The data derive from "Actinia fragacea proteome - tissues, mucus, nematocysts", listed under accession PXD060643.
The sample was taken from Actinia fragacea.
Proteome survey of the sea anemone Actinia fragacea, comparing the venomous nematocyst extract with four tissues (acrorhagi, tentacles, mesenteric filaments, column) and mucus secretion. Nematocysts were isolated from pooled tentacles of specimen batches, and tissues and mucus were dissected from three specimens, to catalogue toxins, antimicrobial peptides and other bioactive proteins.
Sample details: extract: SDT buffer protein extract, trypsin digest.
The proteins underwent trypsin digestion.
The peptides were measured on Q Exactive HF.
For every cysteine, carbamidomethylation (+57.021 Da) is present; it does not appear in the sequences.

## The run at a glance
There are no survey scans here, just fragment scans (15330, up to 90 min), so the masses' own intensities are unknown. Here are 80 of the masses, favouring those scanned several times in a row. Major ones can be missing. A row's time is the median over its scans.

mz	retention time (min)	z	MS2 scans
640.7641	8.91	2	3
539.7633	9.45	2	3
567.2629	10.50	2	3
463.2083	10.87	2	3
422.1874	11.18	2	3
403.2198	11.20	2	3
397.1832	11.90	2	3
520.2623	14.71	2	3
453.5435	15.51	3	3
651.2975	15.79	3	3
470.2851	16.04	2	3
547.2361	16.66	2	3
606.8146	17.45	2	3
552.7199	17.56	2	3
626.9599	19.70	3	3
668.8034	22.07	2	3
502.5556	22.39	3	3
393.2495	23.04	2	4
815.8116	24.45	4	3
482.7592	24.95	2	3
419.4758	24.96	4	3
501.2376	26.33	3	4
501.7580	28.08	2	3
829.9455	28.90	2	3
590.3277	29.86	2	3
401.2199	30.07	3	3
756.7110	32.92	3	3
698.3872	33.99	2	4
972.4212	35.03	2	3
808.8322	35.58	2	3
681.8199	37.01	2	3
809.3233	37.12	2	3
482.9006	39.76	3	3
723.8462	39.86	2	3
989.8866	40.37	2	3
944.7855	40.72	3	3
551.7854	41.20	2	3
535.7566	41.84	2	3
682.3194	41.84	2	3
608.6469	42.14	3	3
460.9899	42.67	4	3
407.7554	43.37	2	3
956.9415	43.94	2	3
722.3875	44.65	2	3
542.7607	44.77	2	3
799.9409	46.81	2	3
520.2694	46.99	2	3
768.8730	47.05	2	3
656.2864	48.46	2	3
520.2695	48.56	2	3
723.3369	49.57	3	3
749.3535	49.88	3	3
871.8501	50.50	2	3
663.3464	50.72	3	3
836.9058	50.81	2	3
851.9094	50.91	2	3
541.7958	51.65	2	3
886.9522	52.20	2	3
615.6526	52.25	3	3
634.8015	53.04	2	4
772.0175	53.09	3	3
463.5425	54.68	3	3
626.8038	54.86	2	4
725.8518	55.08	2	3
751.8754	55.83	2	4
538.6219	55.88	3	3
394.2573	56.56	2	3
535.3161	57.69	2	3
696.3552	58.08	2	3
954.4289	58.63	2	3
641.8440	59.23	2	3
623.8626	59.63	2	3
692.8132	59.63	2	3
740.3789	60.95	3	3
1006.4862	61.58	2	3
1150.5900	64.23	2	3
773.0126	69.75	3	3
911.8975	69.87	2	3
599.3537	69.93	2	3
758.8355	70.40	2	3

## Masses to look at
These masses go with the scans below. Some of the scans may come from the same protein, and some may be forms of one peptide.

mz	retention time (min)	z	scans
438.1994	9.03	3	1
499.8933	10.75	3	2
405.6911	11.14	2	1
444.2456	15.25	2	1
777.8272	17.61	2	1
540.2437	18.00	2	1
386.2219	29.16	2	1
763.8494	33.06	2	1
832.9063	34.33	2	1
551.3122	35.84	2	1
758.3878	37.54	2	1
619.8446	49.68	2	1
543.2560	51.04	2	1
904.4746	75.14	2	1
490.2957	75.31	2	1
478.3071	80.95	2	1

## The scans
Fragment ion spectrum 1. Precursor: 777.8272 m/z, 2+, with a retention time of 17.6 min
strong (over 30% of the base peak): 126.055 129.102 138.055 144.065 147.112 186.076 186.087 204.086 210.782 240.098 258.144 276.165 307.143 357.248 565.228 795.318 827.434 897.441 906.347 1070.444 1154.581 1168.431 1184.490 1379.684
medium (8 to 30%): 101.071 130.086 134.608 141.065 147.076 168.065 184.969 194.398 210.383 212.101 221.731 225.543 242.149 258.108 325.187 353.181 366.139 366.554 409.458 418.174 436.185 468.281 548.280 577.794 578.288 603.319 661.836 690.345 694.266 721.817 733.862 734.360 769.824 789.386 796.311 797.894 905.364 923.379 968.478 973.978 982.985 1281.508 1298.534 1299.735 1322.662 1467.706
Assignment: ANANNFQTEEECK
Chance of being right: 99%
Protein: BPTI/Kunitz domain-containing protein-like (LOC116302195, A0A6P8IKU1, Actinia tenebrosa)
Fragment assignments: y1 (147.112), y2 (307.143), y3 (436.185), y4 (565.228), y5 (694.266), y6 (795.318), y7 (923.379), y8 (1070.444), y9 (1184.490), y10 (1298.534), b2 (186.087), y1-H2O (129.102), y1-NH3 (130.086), y3-H2O (418.174), y7-H2O (905.364), y7-NH3 (906.347), y10-NH3 (1281.508), b3-NH3 (240.098), immonium Q (101.071)

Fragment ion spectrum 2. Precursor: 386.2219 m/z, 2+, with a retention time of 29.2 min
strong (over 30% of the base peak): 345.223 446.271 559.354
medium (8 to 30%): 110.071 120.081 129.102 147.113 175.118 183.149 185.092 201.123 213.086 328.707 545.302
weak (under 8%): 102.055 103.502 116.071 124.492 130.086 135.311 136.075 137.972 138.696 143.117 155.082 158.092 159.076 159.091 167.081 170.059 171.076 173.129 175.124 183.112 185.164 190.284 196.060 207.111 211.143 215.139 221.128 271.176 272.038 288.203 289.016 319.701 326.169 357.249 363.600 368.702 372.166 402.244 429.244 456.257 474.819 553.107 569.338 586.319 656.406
Assignment: DPITGLR
Chance of being right: 99%
Protein: Pyruvate dehydrogenase E1 component subunit alpha (LOC116294308, A0A6P8HRK4, Actinia tenebrosa)
Fragment assignments: y1 (175.118), y2 (288.203), y3 (345.223), y4 (446.271), y5 (559.354), y6 (656.406), y6++ (328.707), b2 (213.086), b3 (326.169), y1-NH3 (158.092), y2-NH3 (271.176), y4-NH3 (429.244), y6-H2O++ (319.701), a2 (185.092), TG internal (159.076), PI-CO internal (183.149), PI internal (211.143), IT internal (215.139)

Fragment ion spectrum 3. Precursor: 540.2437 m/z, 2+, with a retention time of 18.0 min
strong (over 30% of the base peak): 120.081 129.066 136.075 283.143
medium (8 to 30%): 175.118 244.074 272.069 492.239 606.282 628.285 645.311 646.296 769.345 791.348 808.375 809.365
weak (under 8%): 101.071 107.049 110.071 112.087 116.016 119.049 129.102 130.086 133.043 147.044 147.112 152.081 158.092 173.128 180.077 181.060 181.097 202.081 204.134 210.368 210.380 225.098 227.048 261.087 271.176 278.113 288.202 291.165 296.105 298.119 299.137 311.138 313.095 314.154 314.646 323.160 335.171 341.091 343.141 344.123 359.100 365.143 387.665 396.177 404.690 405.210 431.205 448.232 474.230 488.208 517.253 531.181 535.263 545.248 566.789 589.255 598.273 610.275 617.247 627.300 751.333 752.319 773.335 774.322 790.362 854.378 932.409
Assignment: FYYNSNSGK
Chance of being right: 99%
Protein: BPTI/Kunitz domain-containing protein-like (LOC116302195, A0A6P8IKU1, Actinia tenebrosa)
Fragment assignments: y1 (147.112), y2 (204.134), y3 (291.165), y4 (405.210), y5 (492.239), y6 (606.282), y7 (769.345), y8 (932.409), b2 (311.138), y1-H2O (129.102), y1-NH3 (130.086), y5-H2O (474.230), y6-NH3 (589.255), y7-H2O (751.333), y7-NH3 (752.319), a2 (283.143), NS internal (202.081), YN internal (278.113), YNS internal (365.143), immonium F (120.081), immonium Y (136.075)

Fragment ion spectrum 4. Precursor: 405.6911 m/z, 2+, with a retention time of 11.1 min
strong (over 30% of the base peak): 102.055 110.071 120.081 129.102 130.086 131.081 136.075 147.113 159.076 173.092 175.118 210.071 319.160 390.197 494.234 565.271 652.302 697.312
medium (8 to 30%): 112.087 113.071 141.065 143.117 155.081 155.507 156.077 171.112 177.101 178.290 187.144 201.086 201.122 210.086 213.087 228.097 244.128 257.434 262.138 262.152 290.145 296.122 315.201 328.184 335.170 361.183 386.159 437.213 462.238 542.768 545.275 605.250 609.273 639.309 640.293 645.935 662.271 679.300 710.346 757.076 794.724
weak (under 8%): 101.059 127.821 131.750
Assignment: GTSAGFDR
Chance of being right: 99%
Protein: Proteasome subunit alpha type (LOC116294897, A0A6P8HSN0, Actinia tenebrosa)
Fragment assignments: y1 (175.118), y2 (290.145), y3 (437.213), y4 (494.234), y5 (565.271), y6 (652.302), b2 (159.076), b2-H2O (141.065), b3-H2O (228.097), a2 (131.081), immonium R-NH3 (112.087), immonium F (120.081)

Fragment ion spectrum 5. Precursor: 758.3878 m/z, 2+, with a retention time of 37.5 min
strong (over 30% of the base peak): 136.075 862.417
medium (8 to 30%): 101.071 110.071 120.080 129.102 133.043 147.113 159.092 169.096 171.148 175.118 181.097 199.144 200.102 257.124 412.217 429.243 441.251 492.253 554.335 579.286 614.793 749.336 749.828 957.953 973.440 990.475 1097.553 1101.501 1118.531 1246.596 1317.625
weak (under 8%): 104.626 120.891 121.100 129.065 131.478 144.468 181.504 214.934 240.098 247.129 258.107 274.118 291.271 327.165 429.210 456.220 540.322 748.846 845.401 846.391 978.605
Assignment: VVAQQQPWSPYGR
Chance of being right: 99%
Protein: Uncharacterized protein LOC116293536 (LOC116293536, A0A6P8HW66, Actinia tenebrosa)
Fragment assignments: y1 (175.118), y4 (492.253), y5 (579.286), y7 (862.417), y8 (990.475), y9 (1118.531), y10 (1246.596), y11 (1317.625), b2 (199.144), y8-NH3 (973.440), y9-NH3 (1101.501), y10-H2O++ (614.793), a2 (171.148), AQ internal (200.102), QQ internal (257.124), WS internal (274.118), AQQQ internal (456.220), immonium Q (101.071), immonium Y (136.075), immonium W (159.092)

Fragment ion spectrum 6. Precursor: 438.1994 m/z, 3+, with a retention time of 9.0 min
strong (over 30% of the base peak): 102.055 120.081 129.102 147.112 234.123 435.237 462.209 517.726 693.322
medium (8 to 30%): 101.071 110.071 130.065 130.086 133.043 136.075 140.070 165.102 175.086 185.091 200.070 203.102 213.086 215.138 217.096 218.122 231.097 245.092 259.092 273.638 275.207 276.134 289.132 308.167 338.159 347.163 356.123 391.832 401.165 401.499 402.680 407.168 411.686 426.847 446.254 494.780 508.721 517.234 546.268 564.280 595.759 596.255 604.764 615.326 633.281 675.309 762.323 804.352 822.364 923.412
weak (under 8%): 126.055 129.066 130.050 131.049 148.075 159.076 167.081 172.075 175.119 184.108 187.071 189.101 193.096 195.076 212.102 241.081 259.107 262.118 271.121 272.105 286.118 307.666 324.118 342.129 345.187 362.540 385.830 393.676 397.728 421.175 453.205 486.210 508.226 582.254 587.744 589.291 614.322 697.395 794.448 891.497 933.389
Assignment: NFQTEEECKK
Chance of being right: 99%
Protein: BPTI/Kunitz domain-containing protein-like (LOC116302195, A0A6P8IKU1, Actinia tenebrosa)
Fragment assignments: y1 (147.112), y2 (275.207), y3 (435.237), y3++ (218.122), y4 (564.280), y5 (693.322), y5++ (347.163), y6 (822.364), y6++ (411.686), y7 (923.412), y7++ (462.209), b2 (262.118), y1-H2O (129.102), y1-NH3 (130.086), y4-H2O (546.268), y4-H2O++ (273.638), y5-H2O (675.309), y5-H2O++ (338.159), y6-H2O (804.352), y6-H2O++ (402.680), y7-H2O++ (453.205), y8-H2O++ (517.234), y8-NH3++ (517.726), b2-NH3 (245.092), a2 (234.123), TE-CO internal (203.102), TE-H2O internal (213.086), TE internal (231.097), EE-H2O internal (241.081), EE internal (259.092), FQ internal (276.134), CK internal (289.132), immonium Q (101.071), immonium E (102.055), immonium F (120.081), immonium C(cam) (133.043)

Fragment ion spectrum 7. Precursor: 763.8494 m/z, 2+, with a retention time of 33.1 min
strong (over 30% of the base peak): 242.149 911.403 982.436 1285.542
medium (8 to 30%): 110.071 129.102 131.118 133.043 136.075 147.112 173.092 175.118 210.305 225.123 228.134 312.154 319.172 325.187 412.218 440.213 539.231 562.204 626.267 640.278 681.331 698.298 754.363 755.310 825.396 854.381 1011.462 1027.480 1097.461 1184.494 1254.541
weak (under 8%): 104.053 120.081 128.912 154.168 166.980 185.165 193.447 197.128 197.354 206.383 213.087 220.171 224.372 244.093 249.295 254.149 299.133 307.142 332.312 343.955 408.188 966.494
Assignment: IQTSDAGVECFGSR
Chance of being right: 99%
Protein: MAM and LDL-receptor class A domain-containing protein 2-like (LOC116297802, A0A6P8I2C6, Actinia tenebrosa)
Fragment assignments: y1 (175.118), y3 (319.172), y5 (626.267), y6 (755.310), y7 (854.381), y8 (911.403), y9 (982.436), y10 (1097.461), y11 (1184.494), y12 (1285.542), b2 (242.149), y13-H2O++ (698.298), b2-NH3 (225.123), b3-H2O (325.187), b4-H2O (412.218), b8-H2O (754.363), AGV internal (228.134), DAG internal (244.093), immonium F (120.081), immonium C(cam) (133.043)

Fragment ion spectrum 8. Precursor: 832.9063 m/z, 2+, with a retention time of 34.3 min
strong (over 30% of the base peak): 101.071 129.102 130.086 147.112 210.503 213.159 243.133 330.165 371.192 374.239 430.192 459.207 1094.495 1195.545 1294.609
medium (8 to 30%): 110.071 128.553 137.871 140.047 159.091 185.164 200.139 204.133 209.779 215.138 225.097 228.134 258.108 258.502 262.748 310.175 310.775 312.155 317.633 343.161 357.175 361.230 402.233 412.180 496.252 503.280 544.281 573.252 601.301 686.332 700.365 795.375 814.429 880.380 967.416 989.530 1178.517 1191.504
Assignment: IEQVTGNQGNQWYK
Chance of being right: 99%
Protein: MAM and LDL-receptor class A domain-containing protein 2-like (LOC116297802, A0A6P8I2C6, Actinia tenebrosa)
Fragment assignments: y1 (147.112), y2 (310.175), y3 (496.252), y6 (795.375), y9 (1094.495), y10 (1195.545), y11 (1294.609), b2 (243.133), b3 (371.192), y1-H2O (129.102), y1-NH3 (130.086), y10-NH3 (1178.517), a2 (215.138), EQV internal (357.175), immonium Q (101.071), immonium W (159.091)

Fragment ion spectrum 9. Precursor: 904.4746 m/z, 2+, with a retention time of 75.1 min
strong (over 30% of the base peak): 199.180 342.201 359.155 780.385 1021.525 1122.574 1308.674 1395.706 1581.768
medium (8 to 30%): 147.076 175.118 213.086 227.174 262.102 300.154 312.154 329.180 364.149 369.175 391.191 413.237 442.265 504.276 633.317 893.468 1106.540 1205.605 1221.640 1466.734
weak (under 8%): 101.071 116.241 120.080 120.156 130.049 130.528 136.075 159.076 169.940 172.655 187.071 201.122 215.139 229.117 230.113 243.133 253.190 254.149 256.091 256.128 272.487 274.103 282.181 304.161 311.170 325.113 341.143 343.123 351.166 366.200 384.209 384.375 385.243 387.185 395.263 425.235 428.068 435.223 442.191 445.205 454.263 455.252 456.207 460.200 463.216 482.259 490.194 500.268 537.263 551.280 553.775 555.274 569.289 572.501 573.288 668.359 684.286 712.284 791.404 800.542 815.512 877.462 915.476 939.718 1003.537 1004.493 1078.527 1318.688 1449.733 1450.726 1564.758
Assignment: LLDASSVTQLFELSER
Chance of being right: 99%
Protein: Proteasome subunit alpha type (LOC116294897, A0A6P8HSN0, Actinia tenebrosa)
Fragment assignments: y1 (175.118), y2 (304.161), y3 (391.191), y4 (504.276), y5 (633.317), y6 (780.385), y7 (893.468), y8 (1021.525), y9 (1122.574), y10 (1221.640), y11 (1308.674), y12 (1395.706), y13 (1466.734), y14 (1581.768), b2 (227.174), b3 (342.201), b4 (413.237), b5 (500.268), b9 (915.476), y8-NH3 (1004.493), b5-H2O (482.259), b6-H2O (569.289), b7-H2O (668.359), a2 (199.180), a4 (385.243), AS internal (159.076), DA internal (187.071), VT internal (201.122), EL-CO internal (215.139), LD internal (229.117), TQ internal (230.113), EL internal (243.133), DAS-H2O internal (256.091), DAS internal (274.103), LDA internal (300.154), VTQ-H2O internal (311.170), VTQ internal (329.180), LDAS internal (387.185), VTQL internal (442.265), immonium Q (101.071), immonium F (120.080)

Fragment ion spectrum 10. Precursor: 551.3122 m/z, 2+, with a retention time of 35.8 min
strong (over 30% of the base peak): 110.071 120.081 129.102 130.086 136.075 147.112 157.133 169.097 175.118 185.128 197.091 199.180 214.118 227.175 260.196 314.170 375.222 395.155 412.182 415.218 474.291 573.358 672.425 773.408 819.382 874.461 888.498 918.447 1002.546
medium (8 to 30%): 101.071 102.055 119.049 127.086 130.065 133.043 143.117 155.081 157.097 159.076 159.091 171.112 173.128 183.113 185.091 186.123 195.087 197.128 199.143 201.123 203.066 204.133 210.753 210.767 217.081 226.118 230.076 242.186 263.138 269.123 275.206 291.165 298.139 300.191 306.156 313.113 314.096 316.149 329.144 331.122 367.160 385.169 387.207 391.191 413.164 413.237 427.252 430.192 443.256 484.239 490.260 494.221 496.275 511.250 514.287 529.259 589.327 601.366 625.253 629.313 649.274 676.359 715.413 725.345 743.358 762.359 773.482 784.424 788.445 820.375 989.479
Assignment: VNDTVVVDIK
Chance of being right: 99%
Protein: 40S ribosomal protein S4 (LOC116290685, A0A6P8HDA6, Actinia tenebrosa)
Fragment assignments: y1 (147.112), y2 (260.196), y3 (375.222), y4 (474.291), y5 (573.358), y6 (672.425), y7 (773.482), y8 (888.498), y9 (1002.546), b2 (214.118), b3 (329.144), b4 (430.192), b5 (529.259), y1-H2O (129.102), y1-NH3 (130.086), y2-H2O (242.186), b2-NH3 (197.091), b4-H2O (412.182), b4-NH3 (413.164), b5-H2O (511.250), a2 (186.123), DTV-H2O internal (298.139), TVV internal (300.191), NDT-H2O internal (313.113), VVD internal (314.170), DTV internal (316.149), NDT internal (331.122), VVVD internal (413.237), DTVV internal (415.218), VVDI internal (427.252)
Likely interfering peptide: IAVGIDNESGK, 2+, precursor 551.79. Ions: b2 (185.128), y2 (204.133), y3 (291.165), y6 (649.274), y7 (762.359), y8 (819.382), y9 (918.447), y10 (989.479)

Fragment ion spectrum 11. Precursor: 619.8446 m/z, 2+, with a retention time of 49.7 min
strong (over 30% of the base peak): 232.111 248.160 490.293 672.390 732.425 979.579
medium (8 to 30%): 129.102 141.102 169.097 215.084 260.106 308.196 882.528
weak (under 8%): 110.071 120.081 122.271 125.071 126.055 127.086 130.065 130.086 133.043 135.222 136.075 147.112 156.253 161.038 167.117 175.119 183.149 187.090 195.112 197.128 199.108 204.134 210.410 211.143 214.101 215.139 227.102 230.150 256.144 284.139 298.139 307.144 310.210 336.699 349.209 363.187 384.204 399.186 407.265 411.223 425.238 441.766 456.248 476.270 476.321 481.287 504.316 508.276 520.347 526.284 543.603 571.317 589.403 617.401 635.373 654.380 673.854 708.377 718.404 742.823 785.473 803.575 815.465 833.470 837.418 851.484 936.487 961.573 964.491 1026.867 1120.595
Assignment: CVPPLPVIDTK
Chance of being right: 99%
Protein: Uncharacterized protein LOC116308182 (LOC116308182, A0A6P8J442, Actinia tenebrosa)
Fragment assignments: y1 (147.112), y2 (248.160), y3 (363.187), y4 (476.270), y6 (672.390), y6++ (336.699), y7 (785.473), y8 (882.528), y8++ (441.766), y9 (979.579), y9++ (490.293), b2 (260.106), y1-H2O (129.102), y1-NH3 (130.086), y2-H2O (230.150), y6-H2O (654.380), y9-H2O (961.573), y9-H2O++ (481.287), a1 (133.043), a2 (232.111), PP-CO internal (167.117), PL-CO internal (183.149), PP internal (195.112), VP internal (197.128), PL internal (211.143), PPL internal (308.196), LPV internal (310.210), VPPL internal (407.265), PVID internal (425.238), PPLPV internal (504.316), PLPVI internal (520.347), PVIDT internal (526.284), PPLPVI internal (617.401), PLPVID internal (635.373)
Likely interfering peptide: AGPWTPEAIVEHPEAVR, 3+, precursor 620.32. Ions: y1 (175.119), y5 (571.317), y6 (708.377), y7 (837.418), y8 (936.487)

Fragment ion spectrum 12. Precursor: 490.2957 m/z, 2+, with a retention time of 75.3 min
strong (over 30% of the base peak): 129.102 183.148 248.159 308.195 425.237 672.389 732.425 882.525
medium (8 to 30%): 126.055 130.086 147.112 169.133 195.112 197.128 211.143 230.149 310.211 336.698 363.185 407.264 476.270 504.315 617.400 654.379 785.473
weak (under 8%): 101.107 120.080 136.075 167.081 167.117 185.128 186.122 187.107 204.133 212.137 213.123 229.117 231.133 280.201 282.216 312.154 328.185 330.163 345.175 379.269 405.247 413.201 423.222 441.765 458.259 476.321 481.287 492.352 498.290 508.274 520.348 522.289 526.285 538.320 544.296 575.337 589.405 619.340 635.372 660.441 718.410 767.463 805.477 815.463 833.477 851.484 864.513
Relative to scan 11, the neutral mass is about 259.10 Da lighter. Recurring here: that scan's y2, y3, y4, y6, y6++, y7, y8 and y8++.
Assignment: PPLPVIDTK
Chance of being right: 99%
Protein: Uncharacterized protein LOC116308182 (LOC116308182, A0A6P8J442, Actinia tenebrosa)
Fragment assignments: y1 (147.112), y2 (248.159), y3 (363.185), y4 (476.270), y5 (575.337), y6 (672.389), y6++ (336.698), y7 (785.473), y8 (882.525), y8++ (441.765), b2 (195.112), b3 (308.195), b4 (405.247), b5 (504.315), b6 (617.400), b7 (732.425), b8 (833.477), y1-H2O (129.102), y1-NH3 (130.086), y2-H2O (230.149), y2-NH3 (231.133), y3-H2O (345.175), y4-H2O (458.259), y6-H2O (654.379), y6-NH3++ (328.185), y7-H2O (767.463), y8-H2O (864.513), b8-H2O (815.463), a2 (167.117), a3 (280.201), a5 (476.321), a6 (589.405), a8 (805.477), parent-H2O++ (481.287), PV-CO internal (169.133), PL-CO internal (183.148), PV internal (197.128), PL internal (211.143), ID internal (229.117), LPV internal (310.211), IDT-H2O internal (312.154), IDT internal (330.163), PLPV internal (407.264), PVID internal (425.237), PLPVI internal (520.348), PVIDT internal (526.285), PLPVID internal (635.372), immonium K (101.107)

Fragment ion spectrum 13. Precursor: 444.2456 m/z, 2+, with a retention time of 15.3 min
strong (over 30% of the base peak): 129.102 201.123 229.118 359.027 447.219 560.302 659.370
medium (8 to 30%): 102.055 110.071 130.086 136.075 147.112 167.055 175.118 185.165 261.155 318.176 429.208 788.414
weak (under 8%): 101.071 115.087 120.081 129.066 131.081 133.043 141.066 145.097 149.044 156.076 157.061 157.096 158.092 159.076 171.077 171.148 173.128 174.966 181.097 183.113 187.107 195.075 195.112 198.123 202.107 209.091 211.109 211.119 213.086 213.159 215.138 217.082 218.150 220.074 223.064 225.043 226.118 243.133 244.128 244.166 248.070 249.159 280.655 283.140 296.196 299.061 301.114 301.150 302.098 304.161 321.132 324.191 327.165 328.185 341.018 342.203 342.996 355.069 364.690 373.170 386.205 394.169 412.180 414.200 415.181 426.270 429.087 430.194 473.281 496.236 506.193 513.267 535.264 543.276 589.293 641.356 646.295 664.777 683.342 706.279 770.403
Assignment: VEVIEGNK
Chance of being right: 99%
Protein: Uncharacterized protein LOC116293536 (LOC116293536, A0A6P8HW66, Actinia tenebrosa)
Fragment assignments: y1 (147.112), y2 (261.155), y3 (318.176), y4 (447.219), y5 (560.302), y5++ (280.655), y6 (659.370), y7 (788.414), b2 (229.118), b3 (328.185), y1-H2O (129.102), y1-NH3 (130.086), y2-NH3 (244.128), y3-NH3 (301.150), y4-H2O (429.208), y4-NH3 (430.194), y5-NH3 (543.276), y6-H2O (641.356), y7-H2O (770.403), b2-H2O (211.109), a2 (201.123), VI-CO internal (185.165), VI internal (213.159), IE-CO internal (215.138), IE internal (243.133), EGN internal (301.114), EVI-H2O internal (324.191), EVI internal (342.203), IEGN internal (414.200), immonium E (102.055)

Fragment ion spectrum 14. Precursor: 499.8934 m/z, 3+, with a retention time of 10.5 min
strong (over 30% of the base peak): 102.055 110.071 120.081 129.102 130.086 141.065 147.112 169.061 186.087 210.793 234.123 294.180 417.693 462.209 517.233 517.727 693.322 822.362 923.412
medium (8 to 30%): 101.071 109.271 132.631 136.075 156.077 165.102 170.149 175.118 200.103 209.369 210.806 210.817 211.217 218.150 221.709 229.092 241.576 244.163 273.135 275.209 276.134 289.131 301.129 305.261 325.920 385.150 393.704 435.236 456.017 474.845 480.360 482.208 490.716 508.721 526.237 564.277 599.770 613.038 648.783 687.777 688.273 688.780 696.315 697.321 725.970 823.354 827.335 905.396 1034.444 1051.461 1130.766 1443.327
Compared with scan 6, the neutral mass is about 185.08 Da heavier. Shared peaks include scan 6's y1, y2, y3, y4, y5, y6, y7 and y7++.
Assignment: ANNFQTEEECKK
Chance of being right: 99%
Protein: BPTI/Kunitz domain-containing protein-like (LOC116302195, A0A6P8IKU1, Actinia tenebrosa)
Fragment assignments: y1 (147.112), y2 (275.209), y3 (435.236), y4 (564.277), y5 (693.322), y6 (822.362), y7 (923.412), y7++ (462.209), y8 (1051.461), y8++ (526.237), y9++ (599.770), b2 (186.087), y1-H2O (129.102), y1-NH3 (130.086), y7-H2O (905.396), y8-NH3 (1034.444), y8-H2O++ (517.233), y8-NH3++ (517.727), b2-NH3 (169.061), NN internal (229.092), FQ internal (276.134), CK internal (289.131), immonium Q (101.071), immonium E (102.055), immonium F (120.081)

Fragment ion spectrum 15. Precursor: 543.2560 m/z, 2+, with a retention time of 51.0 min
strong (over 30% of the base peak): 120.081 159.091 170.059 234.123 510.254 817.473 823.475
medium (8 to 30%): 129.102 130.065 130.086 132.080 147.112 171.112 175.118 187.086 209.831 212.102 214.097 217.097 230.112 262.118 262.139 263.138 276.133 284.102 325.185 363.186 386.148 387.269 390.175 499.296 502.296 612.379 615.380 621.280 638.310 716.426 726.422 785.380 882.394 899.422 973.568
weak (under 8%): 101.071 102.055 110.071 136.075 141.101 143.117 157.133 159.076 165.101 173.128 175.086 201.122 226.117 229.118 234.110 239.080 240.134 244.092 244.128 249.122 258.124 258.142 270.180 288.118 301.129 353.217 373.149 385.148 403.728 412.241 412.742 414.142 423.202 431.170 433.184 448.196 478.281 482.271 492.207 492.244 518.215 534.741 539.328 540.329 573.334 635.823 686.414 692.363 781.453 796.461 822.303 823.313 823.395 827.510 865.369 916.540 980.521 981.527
Assignment: WNFQFTDK
Chance of being right: 99%
Protein: Uncharacterized protein LOC116293536 (LOC116293536, A0A6P8HW66, Actinia tenebrosa)
Fragment assignments: y1 (147.112), y2 (262.139), y3 (363.186), y4 (510.254), y5 (638.310), y6 (785.380), y7 (899.422), b2 (301.129), b3 (448.196), y1-H2O (129.102), y1-NH3 (130.086), y2-H2O (244.128), y4-H2O (492.244), y5-NH3 (621.280), y7-NH3 (882.394), b2-NH3 (284.102), b3-NH3 (431.170), parent-NH3++ (534.741), NFQ internal (390.175), FQF internal (423.202), QFTD internal (492.207), immonium Q (101.071), immonium F (120.081), immonium W (159.091)

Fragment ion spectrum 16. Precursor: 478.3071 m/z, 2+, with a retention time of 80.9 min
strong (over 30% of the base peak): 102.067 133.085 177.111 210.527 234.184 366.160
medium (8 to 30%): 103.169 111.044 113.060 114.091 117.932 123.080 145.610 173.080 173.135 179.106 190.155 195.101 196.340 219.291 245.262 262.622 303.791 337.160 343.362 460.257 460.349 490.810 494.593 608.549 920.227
Assignment: not identified

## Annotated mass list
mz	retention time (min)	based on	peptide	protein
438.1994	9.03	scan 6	NFQTEEECKK	BPTI/Kunitz domain-containing protein-like (A0A6P8IKU1)
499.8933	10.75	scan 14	ANNFQTEEECKK	BPTI/Kunitz domain-containing protein-like (A0A6P8IKU1)
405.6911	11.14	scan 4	GTSAGFDR	Proteasome subunit alpha type (A0A6P8HSN0)
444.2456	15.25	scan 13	VEVIEGNK	Uncharacterized protein LOC116293536 (A0A6P8HW66)
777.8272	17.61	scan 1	ANANNFQTEEECK	BPTI/Kunitz domain-containing protein-like (A0A6P8IKU1)
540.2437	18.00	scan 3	FYYNSNSGK	BPTI/Kunitz domain-containing protein-like (A0A6P8IKU1)
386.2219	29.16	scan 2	DPITGLR	Pyruvate dehydrogenase E1 component subunit alpha (A0A6P8HRK4)
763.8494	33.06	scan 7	IQTSDAGVECFGSR	MAM and LDL-receptor class A domain-containing protein 2-like (A0A6P8I2C6)
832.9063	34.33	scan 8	IEQVTGNQGNQWYK	MAM and LDL-receptor class A domain-containing protein 2-like (A0A6P8I2C6)
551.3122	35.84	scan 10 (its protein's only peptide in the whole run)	VNDTVVVDIK	40S ribosomal protein S4 (A0A6P8HDA6) (rests on one peptide)
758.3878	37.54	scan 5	VVAQQQPWSPYGR	Uncharacterized protein LOC116293536 (A0A6P8HW66)
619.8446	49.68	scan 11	CVPPLPVIDTK	Uncharacterized protein LOC116308182 (A0A6P8J442)
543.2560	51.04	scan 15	WNFQFTDK	Uncharacterized protein LOC116293536 (A0A6P8HW66)
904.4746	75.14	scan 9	LLDASSVTQLFELSER	Proteasome subunit alpha type (A0A6P8HSN0)
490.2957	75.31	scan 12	PPLPVIDTK	Uncharacterized protein LOC116308182 (A0A6P8J442)
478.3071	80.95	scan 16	not assigned	-

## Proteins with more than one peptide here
- Scans 1, 3, 6 and 14: 4 peptides of BPTI/Kunitz domain-containing protein-like (LOC116302195, A0A6P8IKU1, Actinia tenebrosa). These scans cover residues 58-66, 79-90 and 144-156 of its 160 residues.
- Scans 4 and 9: 2 peptides of Proteasome subunit alpha type (LOC116294897, A0A6P8HSN0, Actinia tenebrosa). These scans cover residues 4-11 and 60-75 of its 246 residues.
- Scans 5, 13 and 15: 3 peptides of Uncharacterized protein LOC116293536 (LOC116293536, A0A6P8HW66, Actinia tenebrosa). These scans cover residues 134-141, 495-502 and 1274-1286 of its 1703 residues.
- Scans 7 and 8: 2 peptides of MAM and LDL-receptor class A domain-containing protein 2-like (LOC116297802, A0A6P8I2C6, Actinia tenebrosa). These scans cover residues 332-345 and 1775-1788 of its 2144 residues.
- Scans 11 and 12: 2 peptides of Uncharacterized protein LOC116308182 (LOC116308182, A0A6P8J442, Actinia tenebrosa). These scans cover residues 207-217 of its 597 residues.